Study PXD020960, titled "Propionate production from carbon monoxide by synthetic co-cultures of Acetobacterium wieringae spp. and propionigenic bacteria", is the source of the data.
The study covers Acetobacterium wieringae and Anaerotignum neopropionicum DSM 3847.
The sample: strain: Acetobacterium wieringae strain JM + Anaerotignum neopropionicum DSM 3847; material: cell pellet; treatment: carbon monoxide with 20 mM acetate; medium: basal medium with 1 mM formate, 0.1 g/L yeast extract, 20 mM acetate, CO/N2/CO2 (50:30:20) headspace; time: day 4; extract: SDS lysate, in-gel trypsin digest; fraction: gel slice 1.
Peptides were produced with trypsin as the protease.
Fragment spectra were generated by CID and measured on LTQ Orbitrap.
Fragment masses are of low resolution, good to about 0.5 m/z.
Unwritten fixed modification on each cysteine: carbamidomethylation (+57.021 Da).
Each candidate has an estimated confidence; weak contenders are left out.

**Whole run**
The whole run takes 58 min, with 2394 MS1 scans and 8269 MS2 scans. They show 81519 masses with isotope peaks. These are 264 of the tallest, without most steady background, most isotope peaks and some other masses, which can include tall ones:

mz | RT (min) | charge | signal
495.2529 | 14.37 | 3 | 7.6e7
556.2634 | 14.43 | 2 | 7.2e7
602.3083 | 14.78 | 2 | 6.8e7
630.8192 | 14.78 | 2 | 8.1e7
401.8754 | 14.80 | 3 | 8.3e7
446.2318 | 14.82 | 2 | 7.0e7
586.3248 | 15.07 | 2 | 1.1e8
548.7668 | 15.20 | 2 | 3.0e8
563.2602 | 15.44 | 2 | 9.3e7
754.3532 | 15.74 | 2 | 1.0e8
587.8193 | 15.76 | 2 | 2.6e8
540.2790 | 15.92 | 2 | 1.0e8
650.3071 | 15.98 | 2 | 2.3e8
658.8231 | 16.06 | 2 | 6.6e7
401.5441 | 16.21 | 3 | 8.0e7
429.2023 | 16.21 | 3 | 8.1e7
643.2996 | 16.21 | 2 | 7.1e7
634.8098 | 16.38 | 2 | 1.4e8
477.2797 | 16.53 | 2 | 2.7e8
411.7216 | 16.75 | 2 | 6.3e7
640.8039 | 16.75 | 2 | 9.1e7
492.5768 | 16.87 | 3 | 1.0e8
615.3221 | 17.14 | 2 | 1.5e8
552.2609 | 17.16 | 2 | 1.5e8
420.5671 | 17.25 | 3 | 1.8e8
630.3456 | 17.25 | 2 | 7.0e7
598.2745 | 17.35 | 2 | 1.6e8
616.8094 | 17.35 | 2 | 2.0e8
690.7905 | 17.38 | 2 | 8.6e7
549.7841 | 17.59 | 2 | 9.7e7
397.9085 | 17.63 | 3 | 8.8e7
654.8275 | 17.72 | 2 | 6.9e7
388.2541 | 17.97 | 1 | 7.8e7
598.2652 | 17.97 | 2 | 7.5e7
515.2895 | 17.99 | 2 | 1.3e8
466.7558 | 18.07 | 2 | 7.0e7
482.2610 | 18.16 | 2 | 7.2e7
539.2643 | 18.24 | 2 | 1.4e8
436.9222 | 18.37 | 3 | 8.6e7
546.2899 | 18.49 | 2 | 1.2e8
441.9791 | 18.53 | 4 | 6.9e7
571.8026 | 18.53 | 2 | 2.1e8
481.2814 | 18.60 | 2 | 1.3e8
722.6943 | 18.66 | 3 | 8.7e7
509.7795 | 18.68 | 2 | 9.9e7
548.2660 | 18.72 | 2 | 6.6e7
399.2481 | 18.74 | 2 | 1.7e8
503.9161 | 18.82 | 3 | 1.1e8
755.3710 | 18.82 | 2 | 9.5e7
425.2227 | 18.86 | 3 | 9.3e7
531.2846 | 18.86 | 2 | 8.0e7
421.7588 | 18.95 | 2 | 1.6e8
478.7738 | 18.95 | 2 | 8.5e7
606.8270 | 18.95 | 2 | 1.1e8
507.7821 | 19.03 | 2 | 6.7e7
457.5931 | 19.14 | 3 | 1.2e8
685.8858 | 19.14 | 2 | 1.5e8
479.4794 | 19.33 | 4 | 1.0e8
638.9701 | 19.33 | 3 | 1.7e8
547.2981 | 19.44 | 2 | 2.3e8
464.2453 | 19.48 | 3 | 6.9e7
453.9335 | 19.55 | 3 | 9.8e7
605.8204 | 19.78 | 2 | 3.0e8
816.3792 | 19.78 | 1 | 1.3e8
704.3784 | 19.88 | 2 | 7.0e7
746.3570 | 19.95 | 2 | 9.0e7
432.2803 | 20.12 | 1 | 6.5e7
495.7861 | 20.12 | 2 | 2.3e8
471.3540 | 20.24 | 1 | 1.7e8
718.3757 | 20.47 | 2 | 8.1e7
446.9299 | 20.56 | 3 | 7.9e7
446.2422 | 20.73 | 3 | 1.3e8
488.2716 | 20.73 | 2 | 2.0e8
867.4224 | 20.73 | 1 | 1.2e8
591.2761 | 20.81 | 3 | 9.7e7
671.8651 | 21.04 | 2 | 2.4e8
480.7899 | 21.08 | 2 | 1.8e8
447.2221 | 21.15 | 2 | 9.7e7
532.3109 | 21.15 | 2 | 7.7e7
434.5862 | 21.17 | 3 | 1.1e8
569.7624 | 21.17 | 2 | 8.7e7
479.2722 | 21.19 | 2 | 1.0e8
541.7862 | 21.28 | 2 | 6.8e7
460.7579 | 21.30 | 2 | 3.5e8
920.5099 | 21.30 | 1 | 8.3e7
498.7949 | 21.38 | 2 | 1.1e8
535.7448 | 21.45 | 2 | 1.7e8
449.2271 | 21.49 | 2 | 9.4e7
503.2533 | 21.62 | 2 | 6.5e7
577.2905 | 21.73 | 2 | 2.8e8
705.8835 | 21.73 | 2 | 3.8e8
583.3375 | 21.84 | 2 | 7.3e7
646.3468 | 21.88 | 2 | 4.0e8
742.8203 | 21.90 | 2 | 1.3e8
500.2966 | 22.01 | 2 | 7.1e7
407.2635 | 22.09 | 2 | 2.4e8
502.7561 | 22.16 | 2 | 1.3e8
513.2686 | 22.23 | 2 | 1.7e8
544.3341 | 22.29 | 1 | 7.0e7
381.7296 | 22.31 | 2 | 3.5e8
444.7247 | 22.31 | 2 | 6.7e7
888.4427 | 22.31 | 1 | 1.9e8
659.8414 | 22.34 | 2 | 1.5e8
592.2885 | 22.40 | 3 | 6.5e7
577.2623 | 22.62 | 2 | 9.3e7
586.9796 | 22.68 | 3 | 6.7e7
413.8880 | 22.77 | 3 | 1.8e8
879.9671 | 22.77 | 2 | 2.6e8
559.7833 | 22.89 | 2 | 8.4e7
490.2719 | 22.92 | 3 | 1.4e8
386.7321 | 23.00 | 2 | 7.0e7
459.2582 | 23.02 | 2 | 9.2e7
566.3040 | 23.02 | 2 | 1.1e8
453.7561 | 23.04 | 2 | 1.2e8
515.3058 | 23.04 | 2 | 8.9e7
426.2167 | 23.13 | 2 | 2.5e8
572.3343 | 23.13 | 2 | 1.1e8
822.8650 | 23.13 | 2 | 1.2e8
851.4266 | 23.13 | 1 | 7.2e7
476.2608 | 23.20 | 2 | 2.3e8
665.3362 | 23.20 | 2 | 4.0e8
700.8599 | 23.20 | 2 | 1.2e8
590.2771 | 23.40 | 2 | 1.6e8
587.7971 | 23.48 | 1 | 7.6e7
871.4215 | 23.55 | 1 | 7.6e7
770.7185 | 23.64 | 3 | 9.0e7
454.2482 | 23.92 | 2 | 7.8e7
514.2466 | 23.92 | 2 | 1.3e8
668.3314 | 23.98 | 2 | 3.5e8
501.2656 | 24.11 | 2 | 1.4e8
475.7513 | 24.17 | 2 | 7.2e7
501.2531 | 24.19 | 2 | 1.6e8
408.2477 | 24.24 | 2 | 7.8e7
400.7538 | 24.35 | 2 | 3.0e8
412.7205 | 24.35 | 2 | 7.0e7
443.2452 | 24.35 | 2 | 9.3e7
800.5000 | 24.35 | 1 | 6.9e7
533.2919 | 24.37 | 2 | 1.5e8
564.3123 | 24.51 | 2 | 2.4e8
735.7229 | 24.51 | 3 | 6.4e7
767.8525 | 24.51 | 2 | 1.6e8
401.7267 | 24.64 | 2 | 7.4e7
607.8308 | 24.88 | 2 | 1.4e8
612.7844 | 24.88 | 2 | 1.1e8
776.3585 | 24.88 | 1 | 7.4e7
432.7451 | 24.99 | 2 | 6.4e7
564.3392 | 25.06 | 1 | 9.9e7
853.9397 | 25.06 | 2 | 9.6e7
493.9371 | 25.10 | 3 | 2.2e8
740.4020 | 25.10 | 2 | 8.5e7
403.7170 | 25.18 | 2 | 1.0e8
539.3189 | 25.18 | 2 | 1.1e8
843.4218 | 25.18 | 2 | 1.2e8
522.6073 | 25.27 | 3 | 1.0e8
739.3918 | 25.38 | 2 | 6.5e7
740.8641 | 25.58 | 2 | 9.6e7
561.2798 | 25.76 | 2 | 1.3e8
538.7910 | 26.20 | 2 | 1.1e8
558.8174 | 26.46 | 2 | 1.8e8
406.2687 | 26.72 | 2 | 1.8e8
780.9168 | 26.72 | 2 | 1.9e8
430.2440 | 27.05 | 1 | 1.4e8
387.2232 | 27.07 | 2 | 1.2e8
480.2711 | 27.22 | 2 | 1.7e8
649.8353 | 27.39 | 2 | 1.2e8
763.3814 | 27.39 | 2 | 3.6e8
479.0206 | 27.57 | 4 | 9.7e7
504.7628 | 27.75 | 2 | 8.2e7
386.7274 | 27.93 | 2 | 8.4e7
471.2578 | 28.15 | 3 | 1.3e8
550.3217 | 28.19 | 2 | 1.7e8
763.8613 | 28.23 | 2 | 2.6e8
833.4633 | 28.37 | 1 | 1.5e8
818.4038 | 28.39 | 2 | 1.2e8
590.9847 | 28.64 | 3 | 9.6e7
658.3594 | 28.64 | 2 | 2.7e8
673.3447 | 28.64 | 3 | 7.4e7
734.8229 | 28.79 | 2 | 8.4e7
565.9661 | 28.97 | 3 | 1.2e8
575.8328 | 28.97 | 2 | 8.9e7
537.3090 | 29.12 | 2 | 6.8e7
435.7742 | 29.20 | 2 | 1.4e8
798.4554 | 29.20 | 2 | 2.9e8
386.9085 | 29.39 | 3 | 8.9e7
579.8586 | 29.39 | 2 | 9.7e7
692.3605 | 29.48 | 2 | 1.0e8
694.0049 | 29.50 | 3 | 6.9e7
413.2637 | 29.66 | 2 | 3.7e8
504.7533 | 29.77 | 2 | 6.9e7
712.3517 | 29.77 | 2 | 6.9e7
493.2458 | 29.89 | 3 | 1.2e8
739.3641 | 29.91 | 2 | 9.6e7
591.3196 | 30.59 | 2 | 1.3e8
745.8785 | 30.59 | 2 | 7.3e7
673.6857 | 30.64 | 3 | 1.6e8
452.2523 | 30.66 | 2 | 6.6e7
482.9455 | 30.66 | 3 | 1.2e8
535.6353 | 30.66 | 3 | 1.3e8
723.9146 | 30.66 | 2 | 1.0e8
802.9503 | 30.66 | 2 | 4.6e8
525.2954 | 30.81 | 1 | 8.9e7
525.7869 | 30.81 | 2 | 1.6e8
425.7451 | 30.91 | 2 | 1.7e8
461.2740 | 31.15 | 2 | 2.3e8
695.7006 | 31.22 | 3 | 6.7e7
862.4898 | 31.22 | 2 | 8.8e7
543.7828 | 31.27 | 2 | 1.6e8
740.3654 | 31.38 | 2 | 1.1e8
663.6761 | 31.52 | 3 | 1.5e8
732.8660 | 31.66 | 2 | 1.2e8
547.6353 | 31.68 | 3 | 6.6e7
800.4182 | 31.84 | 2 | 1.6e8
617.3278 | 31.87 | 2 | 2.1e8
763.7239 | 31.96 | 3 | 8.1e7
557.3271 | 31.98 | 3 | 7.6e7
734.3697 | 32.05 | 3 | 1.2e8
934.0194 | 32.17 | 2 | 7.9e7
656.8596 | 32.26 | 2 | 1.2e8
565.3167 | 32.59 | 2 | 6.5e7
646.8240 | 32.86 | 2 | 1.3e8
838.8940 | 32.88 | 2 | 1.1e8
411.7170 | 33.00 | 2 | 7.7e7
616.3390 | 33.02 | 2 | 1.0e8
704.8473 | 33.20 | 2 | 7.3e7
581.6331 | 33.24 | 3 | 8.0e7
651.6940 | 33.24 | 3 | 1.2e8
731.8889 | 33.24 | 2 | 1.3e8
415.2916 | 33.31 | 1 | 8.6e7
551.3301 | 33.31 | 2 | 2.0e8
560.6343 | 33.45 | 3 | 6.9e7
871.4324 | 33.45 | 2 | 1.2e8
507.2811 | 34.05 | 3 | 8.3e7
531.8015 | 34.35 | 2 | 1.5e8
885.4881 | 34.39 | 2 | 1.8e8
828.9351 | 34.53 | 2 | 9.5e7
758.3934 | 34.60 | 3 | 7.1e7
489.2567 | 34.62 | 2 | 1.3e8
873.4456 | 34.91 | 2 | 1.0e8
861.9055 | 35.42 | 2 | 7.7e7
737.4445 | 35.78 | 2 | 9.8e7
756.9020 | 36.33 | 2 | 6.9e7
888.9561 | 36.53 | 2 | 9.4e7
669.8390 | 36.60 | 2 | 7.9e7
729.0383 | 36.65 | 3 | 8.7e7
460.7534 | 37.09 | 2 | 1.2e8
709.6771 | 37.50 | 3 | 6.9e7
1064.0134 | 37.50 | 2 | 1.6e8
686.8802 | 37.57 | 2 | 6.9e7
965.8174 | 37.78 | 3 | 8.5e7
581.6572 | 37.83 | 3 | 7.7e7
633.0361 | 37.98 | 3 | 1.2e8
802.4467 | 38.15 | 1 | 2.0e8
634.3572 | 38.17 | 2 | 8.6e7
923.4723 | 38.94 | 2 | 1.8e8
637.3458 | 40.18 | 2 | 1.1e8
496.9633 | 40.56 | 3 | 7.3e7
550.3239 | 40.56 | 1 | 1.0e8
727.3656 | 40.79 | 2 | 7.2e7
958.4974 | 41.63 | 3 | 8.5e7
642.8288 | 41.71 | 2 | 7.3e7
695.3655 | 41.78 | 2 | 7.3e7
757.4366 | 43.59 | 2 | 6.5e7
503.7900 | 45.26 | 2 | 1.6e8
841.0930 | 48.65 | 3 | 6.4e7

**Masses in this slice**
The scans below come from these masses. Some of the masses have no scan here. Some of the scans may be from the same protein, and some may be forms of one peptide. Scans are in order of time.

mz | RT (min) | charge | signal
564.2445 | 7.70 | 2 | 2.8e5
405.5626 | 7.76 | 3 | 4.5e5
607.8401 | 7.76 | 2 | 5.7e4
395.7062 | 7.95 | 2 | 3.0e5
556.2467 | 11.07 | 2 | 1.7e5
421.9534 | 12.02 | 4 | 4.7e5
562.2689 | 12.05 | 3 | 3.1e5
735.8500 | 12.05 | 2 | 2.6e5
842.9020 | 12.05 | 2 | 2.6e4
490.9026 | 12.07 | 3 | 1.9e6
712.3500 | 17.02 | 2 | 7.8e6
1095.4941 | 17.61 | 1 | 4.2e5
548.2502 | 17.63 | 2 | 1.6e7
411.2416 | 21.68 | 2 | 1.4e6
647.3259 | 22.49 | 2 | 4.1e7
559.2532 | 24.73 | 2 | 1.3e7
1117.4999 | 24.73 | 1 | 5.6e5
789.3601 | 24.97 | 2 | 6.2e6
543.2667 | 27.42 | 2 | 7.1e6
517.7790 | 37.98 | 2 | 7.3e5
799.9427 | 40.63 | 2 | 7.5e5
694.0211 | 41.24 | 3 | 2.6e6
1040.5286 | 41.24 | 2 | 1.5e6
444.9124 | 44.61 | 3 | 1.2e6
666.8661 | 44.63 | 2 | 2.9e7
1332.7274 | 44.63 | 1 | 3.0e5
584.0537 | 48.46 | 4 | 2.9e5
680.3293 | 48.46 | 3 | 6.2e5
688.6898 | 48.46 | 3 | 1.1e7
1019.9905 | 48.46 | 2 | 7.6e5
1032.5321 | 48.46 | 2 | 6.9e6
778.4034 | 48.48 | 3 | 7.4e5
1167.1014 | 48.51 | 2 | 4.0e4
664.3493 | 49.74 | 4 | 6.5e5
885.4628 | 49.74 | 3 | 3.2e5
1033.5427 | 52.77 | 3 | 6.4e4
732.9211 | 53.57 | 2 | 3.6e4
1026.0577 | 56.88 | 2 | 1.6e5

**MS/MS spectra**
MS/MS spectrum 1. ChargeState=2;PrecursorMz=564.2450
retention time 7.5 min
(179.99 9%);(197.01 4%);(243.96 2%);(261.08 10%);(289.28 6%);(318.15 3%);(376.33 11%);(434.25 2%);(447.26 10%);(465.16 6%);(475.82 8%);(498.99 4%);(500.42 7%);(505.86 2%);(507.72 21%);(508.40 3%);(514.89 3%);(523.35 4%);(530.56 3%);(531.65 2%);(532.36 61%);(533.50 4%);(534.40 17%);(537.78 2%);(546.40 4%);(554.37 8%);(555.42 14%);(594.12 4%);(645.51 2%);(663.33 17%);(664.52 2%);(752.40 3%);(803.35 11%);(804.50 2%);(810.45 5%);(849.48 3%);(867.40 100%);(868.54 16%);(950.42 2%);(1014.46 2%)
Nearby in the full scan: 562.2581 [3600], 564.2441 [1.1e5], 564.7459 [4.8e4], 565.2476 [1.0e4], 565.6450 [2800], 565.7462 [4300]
First choice: IM(+15.99)GM(+15.99)ESASGGR - 99%
Source protein: Elongation factor G (fusA, A0A5D0WND1)
Fragment ions: 261.08 is b2; 289.28 is y3; 318.15 is b3; 376.33 is y4; 447.26 is y5 or b4-H2O; 465.16 is b4; 507.72 is y10 2+; 534.40 is y6; 555.42 is precursor-H2O 2+; 594.12 is b5; 663.33 is y7; 664.52 is y7 iso1; 752.40 is b7; 810.45 is y8; 849.48 is y9-H2O; 867.40 is y9; 868.54 is y9 iso1; 1014.46 is y10

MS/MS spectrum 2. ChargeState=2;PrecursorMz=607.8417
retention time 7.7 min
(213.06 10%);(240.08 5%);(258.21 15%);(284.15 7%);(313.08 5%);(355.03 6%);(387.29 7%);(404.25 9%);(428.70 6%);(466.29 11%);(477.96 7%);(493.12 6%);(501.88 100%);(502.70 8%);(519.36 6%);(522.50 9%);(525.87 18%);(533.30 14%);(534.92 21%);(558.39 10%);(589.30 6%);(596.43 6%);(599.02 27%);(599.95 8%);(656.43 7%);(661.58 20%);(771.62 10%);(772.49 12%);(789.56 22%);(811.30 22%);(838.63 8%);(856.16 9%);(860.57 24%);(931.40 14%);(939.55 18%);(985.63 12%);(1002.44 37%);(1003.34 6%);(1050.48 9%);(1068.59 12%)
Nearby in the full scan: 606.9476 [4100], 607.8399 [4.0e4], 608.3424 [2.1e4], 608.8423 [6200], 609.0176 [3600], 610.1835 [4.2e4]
First choice: VIAAAQKEKEQ - 99%
Source protein: Elongation factor G (fusA, A0A5D0WND1)
Fragment ions: 213.06 is b2; 258.21 is y2-H2O; 284.15 is b3; 355.03 is b4; 387.29 is y3-NH3; 404.25 is y3; 466.29 is y8 2+; 501.88 is y9 2+; 533.30 is y4; 534.92 is b10 2+; 558.39 is y10 2+; 599.02 is precursor-H2O 2+; 661.58 is y5; 789.56 is y6; 811.30 is b8; 860.57 is y7; 931.40 is y8; 939.55 is b9; 1002.44 is y9; 1003.34 is y9 iso1; 1050.48 is b10-H2O; 1068.59 is b10

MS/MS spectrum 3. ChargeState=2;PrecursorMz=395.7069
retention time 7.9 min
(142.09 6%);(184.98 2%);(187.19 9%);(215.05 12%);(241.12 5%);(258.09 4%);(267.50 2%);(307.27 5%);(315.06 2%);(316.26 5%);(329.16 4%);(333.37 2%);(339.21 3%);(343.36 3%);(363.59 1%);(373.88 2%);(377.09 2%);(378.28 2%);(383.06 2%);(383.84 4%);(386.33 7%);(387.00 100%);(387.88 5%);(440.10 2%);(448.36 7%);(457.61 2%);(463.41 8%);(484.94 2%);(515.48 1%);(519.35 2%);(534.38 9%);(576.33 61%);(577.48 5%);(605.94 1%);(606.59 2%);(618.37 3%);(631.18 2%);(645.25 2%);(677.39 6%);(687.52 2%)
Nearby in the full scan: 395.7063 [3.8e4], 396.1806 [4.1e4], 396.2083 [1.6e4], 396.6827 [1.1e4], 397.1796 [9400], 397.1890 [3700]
First choice: LTGADASR - 90%
Source protein: CHAP domain-containing protein (FXB42_10125, A0A5D0WKJ6)
Fragment ions: 187.19 is a2; 215.05 is b2; 316.26 is y3-NH3; 333.37 is y3; 339.21 is y7 2+; 343.36 is b4; 387.00 is precursor-H2O 2+; 448.36 is y4; 576.33 is y6; 577.48 is y6 iso1; 677.39 is y7

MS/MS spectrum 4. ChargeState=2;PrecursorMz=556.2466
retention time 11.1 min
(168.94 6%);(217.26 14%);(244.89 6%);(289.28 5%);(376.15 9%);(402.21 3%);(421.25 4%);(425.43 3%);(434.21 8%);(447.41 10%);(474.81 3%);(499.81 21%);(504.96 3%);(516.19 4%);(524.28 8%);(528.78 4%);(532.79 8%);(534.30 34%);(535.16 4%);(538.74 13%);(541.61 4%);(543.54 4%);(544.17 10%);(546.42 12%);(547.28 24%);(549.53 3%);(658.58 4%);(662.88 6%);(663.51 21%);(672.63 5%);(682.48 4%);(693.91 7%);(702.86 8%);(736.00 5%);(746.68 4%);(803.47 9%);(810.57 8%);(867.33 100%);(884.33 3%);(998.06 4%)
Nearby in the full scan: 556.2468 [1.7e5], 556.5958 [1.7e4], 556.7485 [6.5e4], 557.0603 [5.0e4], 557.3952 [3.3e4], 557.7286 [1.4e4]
Compared with scan 1, the neutral mass is about 16.00 Da lighter. Shared peaks include that scan's y3, y4, y6, y7, y8 and y9. Shifted by that mass, divided by the ion's charge: scan 1's y10 2+ to 499.81.
First choice: IMGM(+15.99)ESASGGR - 99%
Source protein: Elongation factor G (fusA, A0A5D0WND1)
Fragment ions: 217.26 is a2; 289.28 is y3; 376.15 is y4; 421.25 is a4; 434.21 is y9 2+; 447.41 is y5; 499.81 is y10 2+; 516.19 is y6-H2O; 534.30 is y6; 535.16 is y6 iso1; 547.28 is precursor-H2O 2+; 663.51 is y7; 810.57 is y8; 867.33 is y9

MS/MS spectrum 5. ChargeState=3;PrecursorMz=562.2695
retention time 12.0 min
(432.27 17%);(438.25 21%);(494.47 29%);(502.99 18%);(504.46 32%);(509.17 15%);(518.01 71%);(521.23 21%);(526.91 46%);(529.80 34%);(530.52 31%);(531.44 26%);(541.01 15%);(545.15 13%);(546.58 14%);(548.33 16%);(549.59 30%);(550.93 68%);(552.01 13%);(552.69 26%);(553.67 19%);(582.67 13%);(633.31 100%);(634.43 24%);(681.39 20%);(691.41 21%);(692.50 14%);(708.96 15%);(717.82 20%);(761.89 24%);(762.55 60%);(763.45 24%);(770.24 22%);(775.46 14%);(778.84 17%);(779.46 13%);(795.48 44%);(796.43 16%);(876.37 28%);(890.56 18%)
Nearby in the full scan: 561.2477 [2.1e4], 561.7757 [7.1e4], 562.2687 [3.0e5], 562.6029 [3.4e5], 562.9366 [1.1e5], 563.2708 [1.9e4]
First choice: FRAEEEKNDQGFSK - 99%
Source protein: Phosphoglycerate kinase (pgk, A0ABY6HHH0)
Fragment ions: 438.25 is y4; 502.99 is b8 2+; 504.46 is b4; 526.91 is y9 2+; 548.33 is y5-H2O; 633.31 is b5; 634.43 is b5 iso1; 681.39 is y6; 691.41 is y12 2+; 762.55 is b6; 763.45 is b6 iso1; 770.24 is b13 2+; 795.48 is y7; 796.43 is y7 iso1; 890.56 is b7

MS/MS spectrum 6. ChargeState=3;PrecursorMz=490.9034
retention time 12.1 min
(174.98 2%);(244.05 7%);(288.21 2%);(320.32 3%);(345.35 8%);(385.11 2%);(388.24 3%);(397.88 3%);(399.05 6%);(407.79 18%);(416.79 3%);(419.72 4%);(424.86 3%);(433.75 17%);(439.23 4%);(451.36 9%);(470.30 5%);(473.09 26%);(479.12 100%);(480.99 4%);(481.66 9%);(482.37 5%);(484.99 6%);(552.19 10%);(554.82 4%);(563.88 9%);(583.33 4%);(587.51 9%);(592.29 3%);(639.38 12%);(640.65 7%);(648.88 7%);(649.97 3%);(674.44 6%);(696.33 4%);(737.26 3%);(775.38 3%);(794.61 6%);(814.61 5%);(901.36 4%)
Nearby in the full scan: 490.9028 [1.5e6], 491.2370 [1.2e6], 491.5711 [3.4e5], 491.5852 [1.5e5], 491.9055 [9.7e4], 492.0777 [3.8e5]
First choice: HDGEISGTSNQGLR - 99%
Source protein: CHAP domain-containing protein (FXB42_10125, A0A5D0WKJ6)
Fragment ions: 288.21 is y2; 320.32 is b6 2+; 345.35 is y3; 388.24 is y7 2+; 407.79 is y8-H2O 2+; 416.79 is y8 2+; 433.75 is b9-H2O 2+; 439.23 is b4; 451.36 is y9-H2O 2+; 473.09 is y4; 552.19 is b5; 563.88 is b11 2+; 587.51 is y5; 592.29 is b12 2+; 639.38 is b6; 648.88 is b13 2+; 674.44 is y6; 696.33 is b7; 775.38 is y7

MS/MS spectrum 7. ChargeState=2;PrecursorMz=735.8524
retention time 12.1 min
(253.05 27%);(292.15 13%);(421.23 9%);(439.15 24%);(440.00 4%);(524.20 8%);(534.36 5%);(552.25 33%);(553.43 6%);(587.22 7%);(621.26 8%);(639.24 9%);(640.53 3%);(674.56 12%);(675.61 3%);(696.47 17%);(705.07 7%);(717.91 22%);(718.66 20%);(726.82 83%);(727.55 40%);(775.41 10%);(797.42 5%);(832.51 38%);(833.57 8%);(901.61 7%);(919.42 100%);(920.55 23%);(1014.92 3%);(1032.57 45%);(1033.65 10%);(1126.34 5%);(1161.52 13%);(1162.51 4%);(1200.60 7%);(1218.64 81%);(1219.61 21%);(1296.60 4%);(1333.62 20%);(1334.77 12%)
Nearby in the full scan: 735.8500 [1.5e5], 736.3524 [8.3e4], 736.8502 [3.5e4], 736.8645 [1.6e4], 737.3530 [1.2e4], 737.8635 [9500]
Same neutral mass as scan 6, at another charge and at about the same time. Shared peaks include scan 6's b4, b5, b6, b7, y5 and y7.
First choice: HDGEISGTSNQGLR - 99%
Source protein: CHAP domain-containing protein (FXB42_10125, A0A5D0WKJ6)
Fragment ions: 253.05 is b2; 292.15 is b3-H2O; 421.23 is b4-H2O; 439.15 is b4; 440.00 is b4 iso1; 524.20 is a5; 534.36 is b5-H2O; 552.25 is b5; 553.43 is b5 iso1; 587.22 is y5; 621.26 is b6-H2O; 639.24 is b6; 696.47 is b7; 726.82 is precursor-H2O 2+; 775.41 is y7; 797.42 is b8; 832.51 is y8; 833.57 is y8 iso1; 919.42 is y9; 920.55 is y9 iso1; 1032.57 is y10; 1033.65 is y10 iso1; 1126.34 is b11; 1161.52 is y11; 1162.51 is y11 iso1; 1200.60 is y12-H2O; 1218.64 is y12; 1219.61 is y12 iso1; 1296.60 is b13; 1333.62 is y13; 1334.77 is y13 iso1

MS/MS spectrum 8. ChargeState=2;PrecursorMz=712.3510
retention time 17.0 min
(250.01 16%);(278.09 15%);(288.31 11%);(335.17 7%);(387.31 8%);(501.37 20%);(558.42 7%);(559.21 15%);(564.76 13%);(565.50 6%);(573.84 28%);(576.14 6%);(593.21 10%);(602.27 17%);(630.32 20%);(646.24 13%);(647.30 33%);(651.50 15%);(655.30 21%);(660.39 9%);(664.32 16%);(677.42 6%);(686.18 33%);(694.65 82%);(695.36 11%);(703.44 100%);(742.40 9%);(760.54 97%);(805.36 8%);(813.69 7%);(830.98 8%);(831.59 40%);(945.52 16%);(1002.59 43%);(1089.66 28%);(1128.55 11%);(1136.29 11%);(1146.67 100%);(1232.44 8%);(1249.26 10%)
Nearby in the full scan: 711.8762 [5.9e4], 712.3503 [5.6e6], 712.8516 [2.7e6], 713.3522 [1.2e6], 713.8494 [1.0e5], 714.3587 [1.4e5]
First choice: NYGSGNAGTTNVLR - 99%
Source protein: Glycerol-3-phosphate acyltransferase (plsY, A0A1F2PG14)
Fragment ions: 250.01 is a2; 278.09 is b2; 288.31 is y2; 335.17 is b3; 387.31 is y3; 501.37 is y4; 573.84 is y12 2+; 576.14 is b6-NH3; 593.21 is b6; 602.27 is y5; 646.24 is b7-H2O; 647.30 is b7-NH3; 655.30 is y13 2+; 664.32 is b7; 742.40 is y7-H2O; 760.54 is y7; 805.36 is b9-NH3; 813.69 is y8-H2O; 831.59 is y8; 945.52 is y9; 1002.59 is y10; 1089.66 is y11; 1128.55 is y12-H2O; 1146.67 is y12; 1232.44 is b13-NH3

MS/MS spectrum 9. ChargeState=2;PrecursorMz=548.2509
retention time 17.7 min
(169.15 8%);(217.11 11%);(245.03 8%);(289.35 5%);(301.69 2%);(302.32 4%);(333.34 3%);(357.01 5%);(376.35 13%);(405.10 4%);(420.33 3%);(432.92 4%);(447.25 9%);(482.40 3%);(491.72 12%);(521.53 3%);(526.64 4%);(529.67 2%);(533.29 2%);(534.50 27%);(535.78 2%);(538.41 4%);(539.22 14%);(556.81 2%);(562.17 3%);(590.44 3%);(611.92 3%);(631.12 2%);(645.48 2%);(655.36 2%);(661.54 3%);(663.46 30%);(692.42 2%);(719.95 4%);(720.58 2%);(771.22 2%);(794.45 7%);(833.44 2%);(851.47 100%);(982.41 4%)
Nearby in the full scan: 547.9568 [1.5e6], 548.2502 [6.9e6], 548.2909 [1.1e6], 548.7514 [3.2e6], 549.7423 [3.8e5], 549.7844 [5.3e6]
Against scan 4, this peptide measures about 15.99 Da lighter. Shared peaks include scan 4's y3, y4, y5, y6 and y7. Shifted by that mass, divided by the ion's charge: scan 4's y8 to 794.45, y9 to 851.47, y10 2+ to 491.72.
First choice: IMGMESASGGR - 99%
Source protein: Elongation factor G (fusA, A0A5D0WND1)
Fragment ions: 217.11 is a2; 245.03 is b2; 289.35 is y3; 302.32 is b3; 376.35 is y4; 447.25 is y5; 491.72 is y10 2+; 534.50 is y6; 539.22 is precursor-H2O 2+; 562.17 is b5; 645.48 is y7-H2O; 663.46 is y7; 692.42 is a7; 720.58 is b7; 794.45 is y8; 833.44 is y9-H2O; 851.47 is y9; 982.41 is y10

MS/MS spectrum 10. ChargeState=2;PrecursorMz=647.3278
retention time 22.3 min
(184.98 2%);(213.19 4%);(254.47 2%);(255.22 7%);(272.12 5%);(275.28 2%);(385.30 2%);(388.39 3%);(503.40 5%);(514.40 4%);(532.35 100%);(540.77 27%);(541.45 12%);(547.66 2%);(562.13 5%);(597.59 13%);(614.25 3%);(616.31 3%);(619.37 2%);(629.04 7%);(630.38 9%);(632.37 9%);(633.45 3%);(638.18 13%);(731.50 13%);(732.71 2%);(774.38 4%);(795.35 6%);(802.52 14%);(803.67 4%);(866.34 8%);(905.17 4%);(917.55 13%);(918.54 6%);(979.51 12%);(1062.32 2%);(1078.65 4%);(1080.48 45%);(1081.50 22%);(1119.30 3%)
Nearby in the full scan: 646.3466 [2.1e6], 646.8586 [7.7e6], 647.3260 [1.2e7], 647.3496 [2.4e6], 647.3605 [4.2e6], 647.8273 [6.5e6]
First choice: unassigned

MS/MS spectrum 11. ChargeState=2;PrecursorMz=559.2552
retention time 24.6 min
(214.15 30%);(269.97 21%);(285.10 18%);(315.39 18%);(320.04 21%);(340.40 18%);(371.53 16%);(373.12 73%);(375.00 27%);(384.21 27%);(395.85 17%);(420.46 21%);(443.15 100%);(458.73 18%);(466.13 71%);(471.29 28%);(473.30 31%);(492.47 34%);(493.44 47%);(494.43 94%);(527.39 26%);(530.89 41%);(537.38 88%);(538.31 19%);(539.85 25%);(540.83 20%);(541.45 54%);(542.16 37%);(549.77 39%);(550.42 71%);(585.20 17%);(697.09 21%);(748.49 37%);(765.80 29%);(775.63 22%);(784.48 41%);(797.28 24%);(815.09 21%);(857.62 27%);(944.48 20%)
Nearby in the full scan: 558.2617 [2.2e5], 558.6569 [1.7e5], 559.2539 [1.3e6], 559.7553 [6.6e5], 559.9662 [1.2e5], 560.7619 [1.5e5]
First choice: GEFSM(+15.99)EFVR - 98%
Source protein: Elongation factor G (fusA, A0A5D0WND1)
Fragment ions: 466.13 is y7 2+; 530.89 is y8 2+; 697.09 is b6 or y5; 784.48 is y6

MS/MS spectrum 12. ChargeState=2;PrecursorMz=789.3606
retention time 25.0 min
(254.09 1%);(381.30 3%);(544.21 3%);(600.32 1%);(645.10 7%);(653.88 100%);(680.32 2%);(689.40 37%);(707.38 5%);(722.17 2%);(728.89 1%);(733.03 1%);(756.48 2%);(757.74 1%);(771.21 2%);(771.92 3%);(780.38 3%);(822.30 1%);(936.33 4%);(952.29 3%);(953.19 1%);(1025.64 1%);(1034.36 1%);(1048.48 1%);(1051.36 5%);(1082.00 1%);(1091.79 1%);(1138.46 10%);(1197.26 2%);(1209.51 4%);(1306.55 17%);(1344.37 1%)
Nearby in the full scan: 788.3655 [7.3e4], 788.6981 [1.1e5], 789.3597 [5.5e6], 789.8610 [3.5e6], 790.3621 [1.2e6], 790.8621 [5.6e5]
First choice: LSAPASDNDYYFSK - 99%
Source protein: CHAP domain-containing protein (FXB42_10125, A0A5D0WKJ6)
Fragment ions: 254.09 is b3-H2O; 381.30 is y3; 544.21 is y4; 653.88 is y11 2+; 680.32 is y12-H2O 2+; 689.40 is y12 2+; 707.38 is y5; 780.38 is precursor-H2O 2+; 822.30 is y6; 936.33 is y7; 1051.36 is y8; 1138.46 is y9; 1209.51 is y10; 1306.55 is y11

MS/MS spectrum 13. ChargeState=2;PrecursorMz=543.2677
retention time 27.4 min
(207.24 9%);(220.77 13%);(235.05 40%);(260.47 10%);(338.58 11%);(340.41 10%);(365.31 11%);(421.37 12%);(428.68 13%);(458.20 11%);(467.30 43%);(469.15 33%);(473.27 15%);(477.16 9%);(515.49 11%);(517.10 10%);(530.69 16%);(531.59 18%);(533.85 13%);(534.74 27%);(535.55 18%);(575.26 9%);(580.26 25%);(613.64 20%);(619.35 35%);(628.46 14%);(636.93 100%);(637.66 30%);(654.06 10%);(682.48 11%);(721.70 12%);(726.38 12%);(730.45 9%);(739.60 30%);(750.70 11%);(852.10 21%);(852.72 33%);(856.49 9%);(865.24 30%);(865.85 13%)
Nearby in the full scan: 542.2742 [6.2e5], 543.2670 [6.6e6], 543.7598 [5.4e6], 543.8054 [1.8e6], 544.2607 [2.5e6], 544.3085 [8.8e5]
First choice: GYDLGIEYR - 99%
Source protein: CHAP domain-containing protein (FXB42_10125, A0A5D0WKJ6)
Fragment ions: 467.30 is y3; 580.26 is y4; 619.35 is b6; 636.93 is y5; 730.45 is b7-H2O

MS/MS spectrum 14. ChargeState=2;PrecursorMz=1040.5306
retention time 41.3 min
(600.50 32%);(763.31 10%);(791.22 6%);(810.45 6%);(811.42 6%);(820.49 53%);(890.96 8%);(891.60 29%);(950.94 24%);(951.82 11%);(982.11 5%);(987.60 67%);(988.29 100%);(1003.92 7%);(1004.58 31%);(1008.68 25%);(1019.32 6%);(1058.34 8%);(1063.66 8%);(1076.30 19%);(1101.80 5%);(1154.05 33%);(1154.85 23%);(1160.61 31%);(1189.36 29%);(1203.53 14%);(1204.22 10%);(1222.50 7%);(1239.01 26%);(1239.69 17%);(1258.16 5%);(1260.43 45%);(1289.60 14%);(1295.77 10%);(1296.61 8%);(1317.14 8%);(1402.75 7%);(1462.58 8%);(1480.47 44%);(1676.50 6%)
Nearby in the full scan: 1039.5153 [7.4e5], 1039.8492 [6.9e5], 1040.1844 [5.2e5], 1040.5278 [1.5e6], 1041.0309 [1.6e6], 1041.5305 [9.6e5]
First choice: GLEACM(+15.99)IEGVLAGYPVTGVK - 99%
Source protein: Elongation factor G (fusA, A0A5D0WND1)
Fragment ions: 600.50 is y6; 763.31 is y7; 791.22 is b7; 820.49 is y8; 890.96 is y17 2+; 891.60 is y9; 1004.58 is y10; 1058.34 is b10-H2O; 1076.30 is b10; 1160.61 is y12; 1189.36 is b11; 1260.43 is b12; 1289.60 is y13; 1402.75 is y14; 1462.58 is b14-H2O; 1480.47 is b14; 1676.50 is b16

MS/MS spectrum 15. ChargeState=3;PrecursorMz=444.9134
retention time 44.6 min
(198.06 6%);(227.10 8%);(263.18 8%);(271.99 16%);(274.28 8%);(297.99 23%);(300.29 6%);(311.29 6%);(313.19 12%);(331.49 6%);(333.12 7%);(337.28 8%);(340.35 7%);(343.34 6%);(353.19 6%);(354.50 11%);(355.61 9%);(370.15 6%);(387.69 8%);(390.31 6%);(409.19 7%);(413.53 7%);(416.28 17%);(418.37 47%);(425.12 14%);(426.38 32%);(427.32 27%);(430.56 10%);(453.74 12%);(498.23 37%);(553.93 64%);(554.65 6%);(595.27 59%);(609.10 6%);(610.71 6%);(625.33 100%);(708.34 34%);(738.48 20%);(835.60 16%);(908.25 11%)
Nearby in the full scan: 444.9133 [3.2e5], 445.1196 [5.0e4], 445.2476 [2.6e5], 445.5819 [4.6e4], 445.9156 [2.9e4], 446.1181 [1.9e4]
First choice: ILAEAPLAEMFK - 99%
Source protein: Elongation factor G (fusA, A0A5D0WND1)
Fragment ions: 227.10 is b2; 297.99 is b3 or b6 2+; 313.19 is y5 2+; 354.50 is b7 2+; 390.31 is b8 2+; 418.37 is y7 2+; 425.12 is y3; 453.74 is y8 2+; 498.23 is b5; 553.93 is y10 2+; 595.27 is b6; 625.33 is y5; 708.34 is b7; 738.48 is y6; 835.60 is y7; 908.25 is b9

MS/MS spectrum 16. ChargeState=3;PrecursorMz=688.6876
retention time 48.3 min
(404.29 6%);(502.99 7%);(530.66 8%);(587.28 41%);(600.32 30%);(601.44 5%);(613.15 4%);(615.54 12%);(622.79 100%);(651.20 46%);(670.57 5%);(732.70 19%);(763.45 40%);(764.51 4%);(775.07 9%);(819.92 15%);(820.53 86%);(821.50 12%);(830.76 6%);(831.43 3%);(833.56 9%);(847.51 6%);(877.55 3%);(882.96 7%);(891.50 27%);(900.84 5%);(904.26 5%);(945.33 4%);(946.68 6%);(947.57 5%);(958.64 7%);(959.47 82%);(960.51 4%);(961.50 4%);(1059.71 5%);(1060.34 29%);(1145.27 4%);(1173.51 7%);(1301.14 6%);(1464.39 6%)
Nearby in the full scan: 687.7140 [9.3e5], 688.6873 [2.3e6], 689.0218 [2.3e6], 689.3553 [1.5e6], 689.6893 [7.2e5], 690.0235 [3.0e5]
Relative to scan 14, the neutral mass is about 16.01 Da lighter. Recurring here: that scan's y6, y7, y8 and y9. Moved by the same mass, divided by the ion's charge: scan 14's b7 to 775.07, b10 to 1060.34, b11 to 1173.51, y17 2+ to 882.96.
First choice: GLEACMIEGVLAGYPVTGVK - 99%
Source protein: Elongation factor G (fusA, A0A5D0WND1)
Fragment ions: 404.29 is y4; 530.66 is b10 2+; 587.28 is b11 2+; 600.32 is y6; 601.44 is y6 iso1; 622.79 is b12 2+; 651.20 is b13 2+; 732.70 is b14 2+; 763.45 is y7; 764.51 is y7 iso1; 775.07 is b7; 820.53 is y8; 821.50 is y8 iso1; 847.51 is y16 2+; 882.96 is y17 2+; 891.50 is y9; 900.84 is b18-H2O 2+; 904.26 is b8; 959.47 is b19 2+; 1060.34 is b10; 1173.51 is b11

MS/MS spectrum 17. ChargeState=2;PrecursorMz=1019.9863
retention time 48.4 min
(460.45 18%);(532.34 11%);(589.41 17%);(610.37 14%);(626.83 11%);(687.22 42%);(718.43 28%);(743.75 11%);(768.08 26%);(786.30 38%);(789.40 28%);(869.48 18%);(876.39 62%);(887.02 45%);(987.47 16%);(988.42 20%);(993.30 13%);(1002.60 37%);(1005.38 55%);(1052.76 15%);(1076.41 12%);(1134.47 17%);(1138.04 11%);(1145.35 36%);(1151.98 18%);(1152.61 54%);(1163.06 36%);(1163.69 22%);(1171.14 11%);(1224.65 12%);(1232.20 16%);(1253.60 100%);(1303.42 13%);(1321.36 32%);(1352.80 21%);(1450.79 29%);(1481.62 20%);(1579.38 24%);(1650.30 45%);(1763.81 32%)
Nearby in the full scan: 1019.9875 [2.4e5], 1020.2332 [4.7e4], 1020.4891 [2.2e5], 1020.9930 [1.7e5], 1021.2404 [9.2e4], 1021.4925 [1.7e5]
First choice: SDLIEEVTFESAEEALEK - 99%
Source protein: Cell division protein FtsX (ftsX, A0A1F2PFV4)
Fragment ions: 460.45 is y4; 589.41 is y5; 687.22 is b6; 718.43 is y6; 786.30 is b7; 789.40 is y7; 869.48 is b8-H2O; 876.39 is y8; 987.47 is y9-H2O; 988.42 is y9-NH3; 1005.38 is y9; 1134.47 is y10-H2O; 1152.61 is y10; 1163.69 is b10; 1253.60 is y11; 1303.42 is b12-H2O; 1321.36 is b12; 1352.80 is y12; 1450.79 is b13; 1481.62 is y13; 1763.81 is b16

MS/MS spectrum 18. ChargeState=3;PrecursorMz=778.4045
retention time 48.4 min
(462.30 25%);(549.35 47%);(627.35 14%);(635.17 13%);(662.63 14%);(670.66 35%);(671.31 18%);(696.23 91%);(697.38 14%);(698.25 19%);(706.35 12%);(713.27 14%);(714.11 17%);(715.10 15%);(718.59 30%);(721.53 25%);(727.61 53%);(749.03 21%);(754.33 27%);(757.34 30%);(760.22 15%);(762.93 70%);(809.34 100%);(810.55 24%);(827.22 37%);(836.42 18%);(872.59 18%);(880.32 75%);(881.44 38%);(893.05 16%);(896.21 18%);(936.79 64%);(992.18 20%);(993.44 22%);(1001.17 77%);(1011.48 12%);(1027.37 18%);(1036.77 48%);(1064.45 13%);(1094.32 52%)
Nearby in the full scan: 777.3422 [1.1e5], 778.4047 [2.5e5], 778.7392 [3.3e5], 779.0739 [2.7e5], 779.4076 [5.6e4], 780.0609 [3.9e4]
First choice: LGKNDVAESLIEAIALM(+15.99)SEADK - 99%
Source protein: DUF8180 domain-containing protein (ACWI_32110, A0A1F2PED5)
Fragment ions: 462.30 is y4; 549.35 is y5; 627.35 is b6; 635.17 is b12 2+; 670.66 is b13 2+; 696.23 is y6; 697.38 is y6 iso1; 698.25 is b7; 718.59 is b14-H2O 2+; 727.61 is b14 2+; 762.93 is b15 2+; 809.34 is y7; 827.22 is b8; 880.32 is y8; 881.44 is y8 iso1; 893.05 is b17 2+; 936.79 is b18 2+; 992.18 is b19-H2O 2+; 993.44 is y9; 1001.17 is b19 2+; 1027.37 is b10; 1036.77 is b20 2+; 1064.45 is y10; 1094.32 is b21 2+

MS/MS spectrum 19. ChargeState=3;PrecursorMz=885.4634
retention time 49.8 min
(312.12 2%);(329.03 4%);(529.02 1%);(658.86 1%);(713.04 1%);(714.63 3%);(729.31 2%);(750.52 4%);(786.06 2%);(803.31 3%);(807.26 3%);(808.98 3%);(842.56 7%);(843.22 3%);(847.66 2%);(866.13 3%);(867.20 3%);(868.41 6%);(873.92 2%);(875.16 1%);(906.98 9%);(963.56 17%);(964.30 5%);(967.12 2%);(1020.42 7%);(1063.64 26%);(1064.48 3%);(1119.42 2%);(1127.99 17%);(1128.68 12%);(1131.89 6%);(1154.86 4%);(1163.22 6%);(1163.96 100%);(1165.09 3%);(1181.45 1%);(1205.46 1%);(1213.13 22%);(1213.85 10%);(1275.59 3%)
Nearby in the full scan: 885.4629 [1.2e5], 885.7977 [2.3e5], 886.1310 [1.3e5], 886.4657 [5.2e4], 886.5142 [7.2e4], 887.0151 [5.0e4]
First choice: NDVAESLIEAIALM(+15.99)SEADKHLVAAK - 90%
Source protein: DUF8180 domain-containing protein (ACWI_32110, A0A1F2PED5)
Fragment ions: 312.12 is b3-NH3; 329.03 is b3; 729.31 is b7; 750.52 is y14 2+; 847.66 is y24 3+; 906.98 is y17 2+; 963.56 is y18 2+; 1020.42 is y19 2+; 1063.64 is y20 2+ or y10-H2O; 1127.99 is y21 2+; 1163.96 is y22 2+; 1213.13 is y23 2+

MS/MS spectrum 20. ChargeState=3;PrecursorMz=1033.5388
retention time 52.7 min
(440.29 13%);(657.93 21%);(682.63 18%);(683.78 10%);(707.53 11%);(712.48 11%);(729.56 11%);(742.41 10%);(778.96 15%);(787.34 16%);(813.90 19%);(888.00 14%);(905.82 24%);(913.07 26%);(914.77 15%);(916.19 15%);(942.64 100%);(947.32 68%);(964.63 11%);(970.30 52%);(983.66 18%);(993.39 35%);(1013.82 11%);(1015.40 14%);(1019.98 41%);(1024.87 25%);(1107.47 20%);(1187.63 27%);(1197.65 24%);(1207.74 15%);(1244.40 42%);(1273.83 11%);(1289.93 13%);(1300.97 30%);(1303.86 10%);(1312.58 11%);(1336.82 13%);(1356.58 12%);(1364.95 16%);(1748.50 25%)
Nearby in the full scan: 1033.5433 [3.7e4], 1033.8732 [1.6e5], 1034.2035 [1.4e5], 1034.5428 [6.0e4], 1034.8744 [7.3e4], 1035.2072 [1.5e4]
First choice: TASPAALLYLLTGQDADNLEKPENPEISK - 90%
Source protein: AAA family ATPase (FXB42_06370, A0A5D0WQP8)
Fragment ions: 707.53 is b8-H2O; 942.64 is y17 2+; 947.32 is y26 3+; 970.30 is y27-H2O 3+; 983.66 is b10-H2O; 993.39 is y18 2+; 1187.63 is y21 2+ or a12; 1197.65 is b12-H2O or b23-H2O 2+; 1244.40 is y22 2+; 1300.97 is y23 2+; 1312.58 is b25 2+

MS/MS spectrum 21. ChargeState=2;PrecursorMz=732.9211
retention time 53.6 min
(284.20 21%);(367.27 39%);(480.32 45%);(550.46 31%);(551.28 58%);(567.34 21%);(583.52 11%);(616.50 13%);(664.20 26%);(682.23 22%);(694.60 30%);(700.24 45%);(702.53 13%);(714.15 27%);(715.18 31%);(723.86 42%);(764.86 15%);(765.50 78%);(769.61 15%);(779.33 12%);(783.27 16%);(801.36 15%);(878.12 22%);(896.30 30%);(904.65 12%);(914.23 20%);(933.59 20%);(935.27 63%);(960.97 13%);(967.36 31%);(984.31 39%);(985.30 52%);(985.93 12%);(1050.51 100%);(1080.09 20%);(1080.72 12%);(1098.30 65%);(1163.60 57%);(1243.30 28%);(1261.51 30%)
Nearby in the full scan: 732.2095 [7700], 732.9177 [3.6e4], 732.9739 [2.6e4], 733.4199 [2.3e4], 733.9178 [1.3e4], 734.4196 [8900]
First choice: STILDGITLALYGK - 99%
Source protein: Nuclease SbcCD subunit C (sbcC, A0A1F2PEI4)
Fragment ions: 284.20 is b3-H2O; 367.27 is y3; 480.32 is y4; 551.28 is y5; 664.20 is y6; 682.23 is b7-H2O; 700.24 is b7; 723.86 is precursor-H2O 2+; 765.50 is y7; 783.27 is b8-H2O; 801.36 is b8; 896.30 is b9-H2O; 914.23 is b9; 935.27 is y9; 967.36 is b10-H2O; 985.30 is b10; 1050.51 is y10; 1098.30 is b11; 1163.60 is y11; 1261.51 is b12

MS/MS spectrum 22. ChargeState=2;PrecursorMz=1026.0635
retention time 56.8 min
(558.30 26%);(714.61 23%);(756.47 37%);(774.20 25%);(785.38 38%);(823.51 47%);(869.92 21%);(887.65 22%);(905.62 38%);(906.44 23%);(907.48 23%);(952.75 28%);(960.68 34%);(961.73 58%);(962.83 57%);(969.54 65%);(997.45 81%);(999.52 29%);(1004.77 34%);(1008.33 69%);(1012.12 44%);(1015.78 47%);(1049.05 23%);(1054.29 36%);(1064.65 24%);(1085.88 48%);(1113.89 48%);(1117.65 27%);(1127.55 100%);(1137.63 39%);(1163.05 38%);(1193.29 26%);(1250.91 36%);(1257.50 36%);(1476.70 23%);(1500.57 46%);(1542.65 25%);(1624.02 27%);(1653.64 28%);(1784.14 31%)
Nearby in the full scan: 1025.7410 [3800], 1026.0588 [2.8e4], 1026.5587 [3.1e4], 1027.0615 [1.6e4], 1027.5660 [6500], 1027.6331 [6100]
First choice: no reliable match

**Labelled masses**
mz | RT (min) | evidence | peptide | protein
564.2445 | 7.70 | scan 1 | IM(+15.99)GM(+15.99)ESASGGR | fusA
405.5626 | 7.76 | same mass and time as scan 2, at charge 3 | VIAAAQKEKEQ | fusA
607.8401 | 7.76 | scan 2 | VIAAAQKEKEQ | fusA
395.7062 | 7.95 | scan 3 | LTGADASR | CHAP domain-containing protein (A0A5D0WKJ6)
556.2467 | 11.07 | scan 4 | IMGM(+15.99)ESASGGR | fusA
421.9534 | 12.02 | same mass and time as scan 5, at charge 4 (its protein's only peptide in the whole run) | FRAEEEKNDQGFSK | pgk (rests on one peptide)
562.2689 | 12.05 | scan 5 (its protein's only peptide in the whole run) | FRAEEEKNDQGFSK | pgk (rests on one peptide)
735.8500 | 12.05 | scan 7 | HDGEISGTSNQGLR | CHAP domain-containing protein (A0A5D0WKJ6)
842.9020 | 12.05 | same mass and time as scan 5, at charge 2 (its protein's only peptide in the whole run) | FRAEEEKNDQGFSK | pgk (rests on one peptide)
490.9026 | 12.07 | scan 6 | HDGEISGTSNQGLR | CHAP domain-containing protein (A0A5D0WKJ6)
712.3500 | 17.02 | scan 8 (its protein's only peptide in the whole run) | NYGSGNAGTTNVLR | plsY (rests on one peptide)
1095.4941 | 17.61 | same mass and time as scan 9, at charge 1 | IMGMESASGGR | fusA
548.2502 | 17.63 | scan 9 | IMGMESASGGR | fusA
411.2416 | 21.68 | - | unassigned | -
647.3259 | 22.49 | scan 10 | unassigned | -
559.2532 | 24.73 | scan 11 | GEFSM(+15.99)EFVR | fusA
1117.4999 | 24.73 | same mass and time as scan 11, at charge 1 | GEFSM(+15.99)EFVR | fusA
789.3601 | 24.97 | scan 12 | LSAPASDNDYYFSK | CHAP domain-containing protein (A0A5D0WKJ6)
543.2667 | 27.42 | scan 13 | GYDLGIEYR | CHAP domain-containing protein (A0A5D0WKJ6)
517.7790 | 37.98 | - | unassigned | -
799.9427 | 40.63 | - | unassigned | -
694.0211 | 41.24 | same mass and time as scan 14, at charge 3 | GLEACM(+15.99)IEGVLAGYPVTGVK | fusA
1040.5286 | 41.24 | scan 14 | GLEACM(+15.99)IEGVLAGYPVTGVK | fusA
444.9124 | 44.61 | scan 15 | ILAEAPLAEMFK | fusA
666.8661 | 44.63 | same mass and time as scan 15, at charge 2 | ILAEAPLAEMFK | fusA
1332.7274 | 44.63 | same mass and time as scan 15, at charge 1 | ILAEAPLAEMFK | fusA
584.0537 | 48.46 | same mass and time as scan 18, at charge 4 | LGKNDVAESLIEAIALM(+15.99)SEADK | DUF8180 domain-containing protein (A0A1F2PED5)
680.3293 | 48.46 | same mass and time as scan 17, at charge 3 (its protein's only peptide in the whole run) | SDLIEEVTFESAEEALEK | ftsX (rests on one peptide)
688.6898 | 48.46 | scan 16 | GLEACMIEGVLAGYPVTGVK | fusA
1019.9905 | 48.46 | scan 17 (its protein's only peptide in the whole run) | SDLIEEVTFESAEEALEK | ftsX (rests on one peptide)
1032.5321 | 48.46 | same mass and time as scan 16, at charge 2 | GLEACMIEGVLAGYPVTGVK | fusA
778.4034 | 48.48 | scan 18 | LGKNDVAESLIEAIALM(+15.99)SEADK | DUF8180 domain-containing protein (A0A1F2PED5)
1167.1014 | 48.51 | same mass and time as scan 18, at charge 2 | LGKNDVAESLIEAIALM(+15.99)SEADK | DUF8180 domain-containing protein (A0A1F2PED5)
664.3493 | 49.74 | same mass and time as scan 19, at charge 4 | NDVAESLIEAIALM(+15.99)SEADKHLVAAK | DUF8180 domain-containing protein (A0A1F2PED5)
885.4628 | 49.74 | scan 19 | NDVAESLIEAIALM(+15.99)SEADKHLVAAK | DUF8180 domain-containing protein (A0A1F2PED5)
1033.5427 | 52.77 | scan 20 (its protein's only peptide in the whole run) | TASPAALLYLLTGQDADNLEKPENPEISK | AAA family ATPase (A0A5D0WQP8) (rests on one peptide)
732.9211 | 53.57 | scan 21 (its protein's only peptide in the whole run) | STILDGITLALYGK | sbcC (rests on one peptide)
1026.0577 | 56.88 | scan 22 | unassigned | -

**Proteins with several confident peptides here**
- Scans 1, 2, 4, 9, 11, 14, 15 and 16: 5 peptides of Elongation factor G (fusA, A0A5D0WND1). These scans cover residues 540-559, 626-636, 639-650, 663-671 and 683-693 of its 693 residues.
- Scans 3, 6, 7, 12 and 13: 4 peptides of CHAP domain-containing protein (FXB42_10125, A0A5D0WKJ6). These scans cover residues 81-94, 368-376, 389-402 and 410-417 of its 476 residues.
- Scans 18 and 19: 2 peptides of DUF8180 domain-containing protein (ACWI_32110, A0A1F2PED5). These scans cover residues 184-211 of its 215 residues.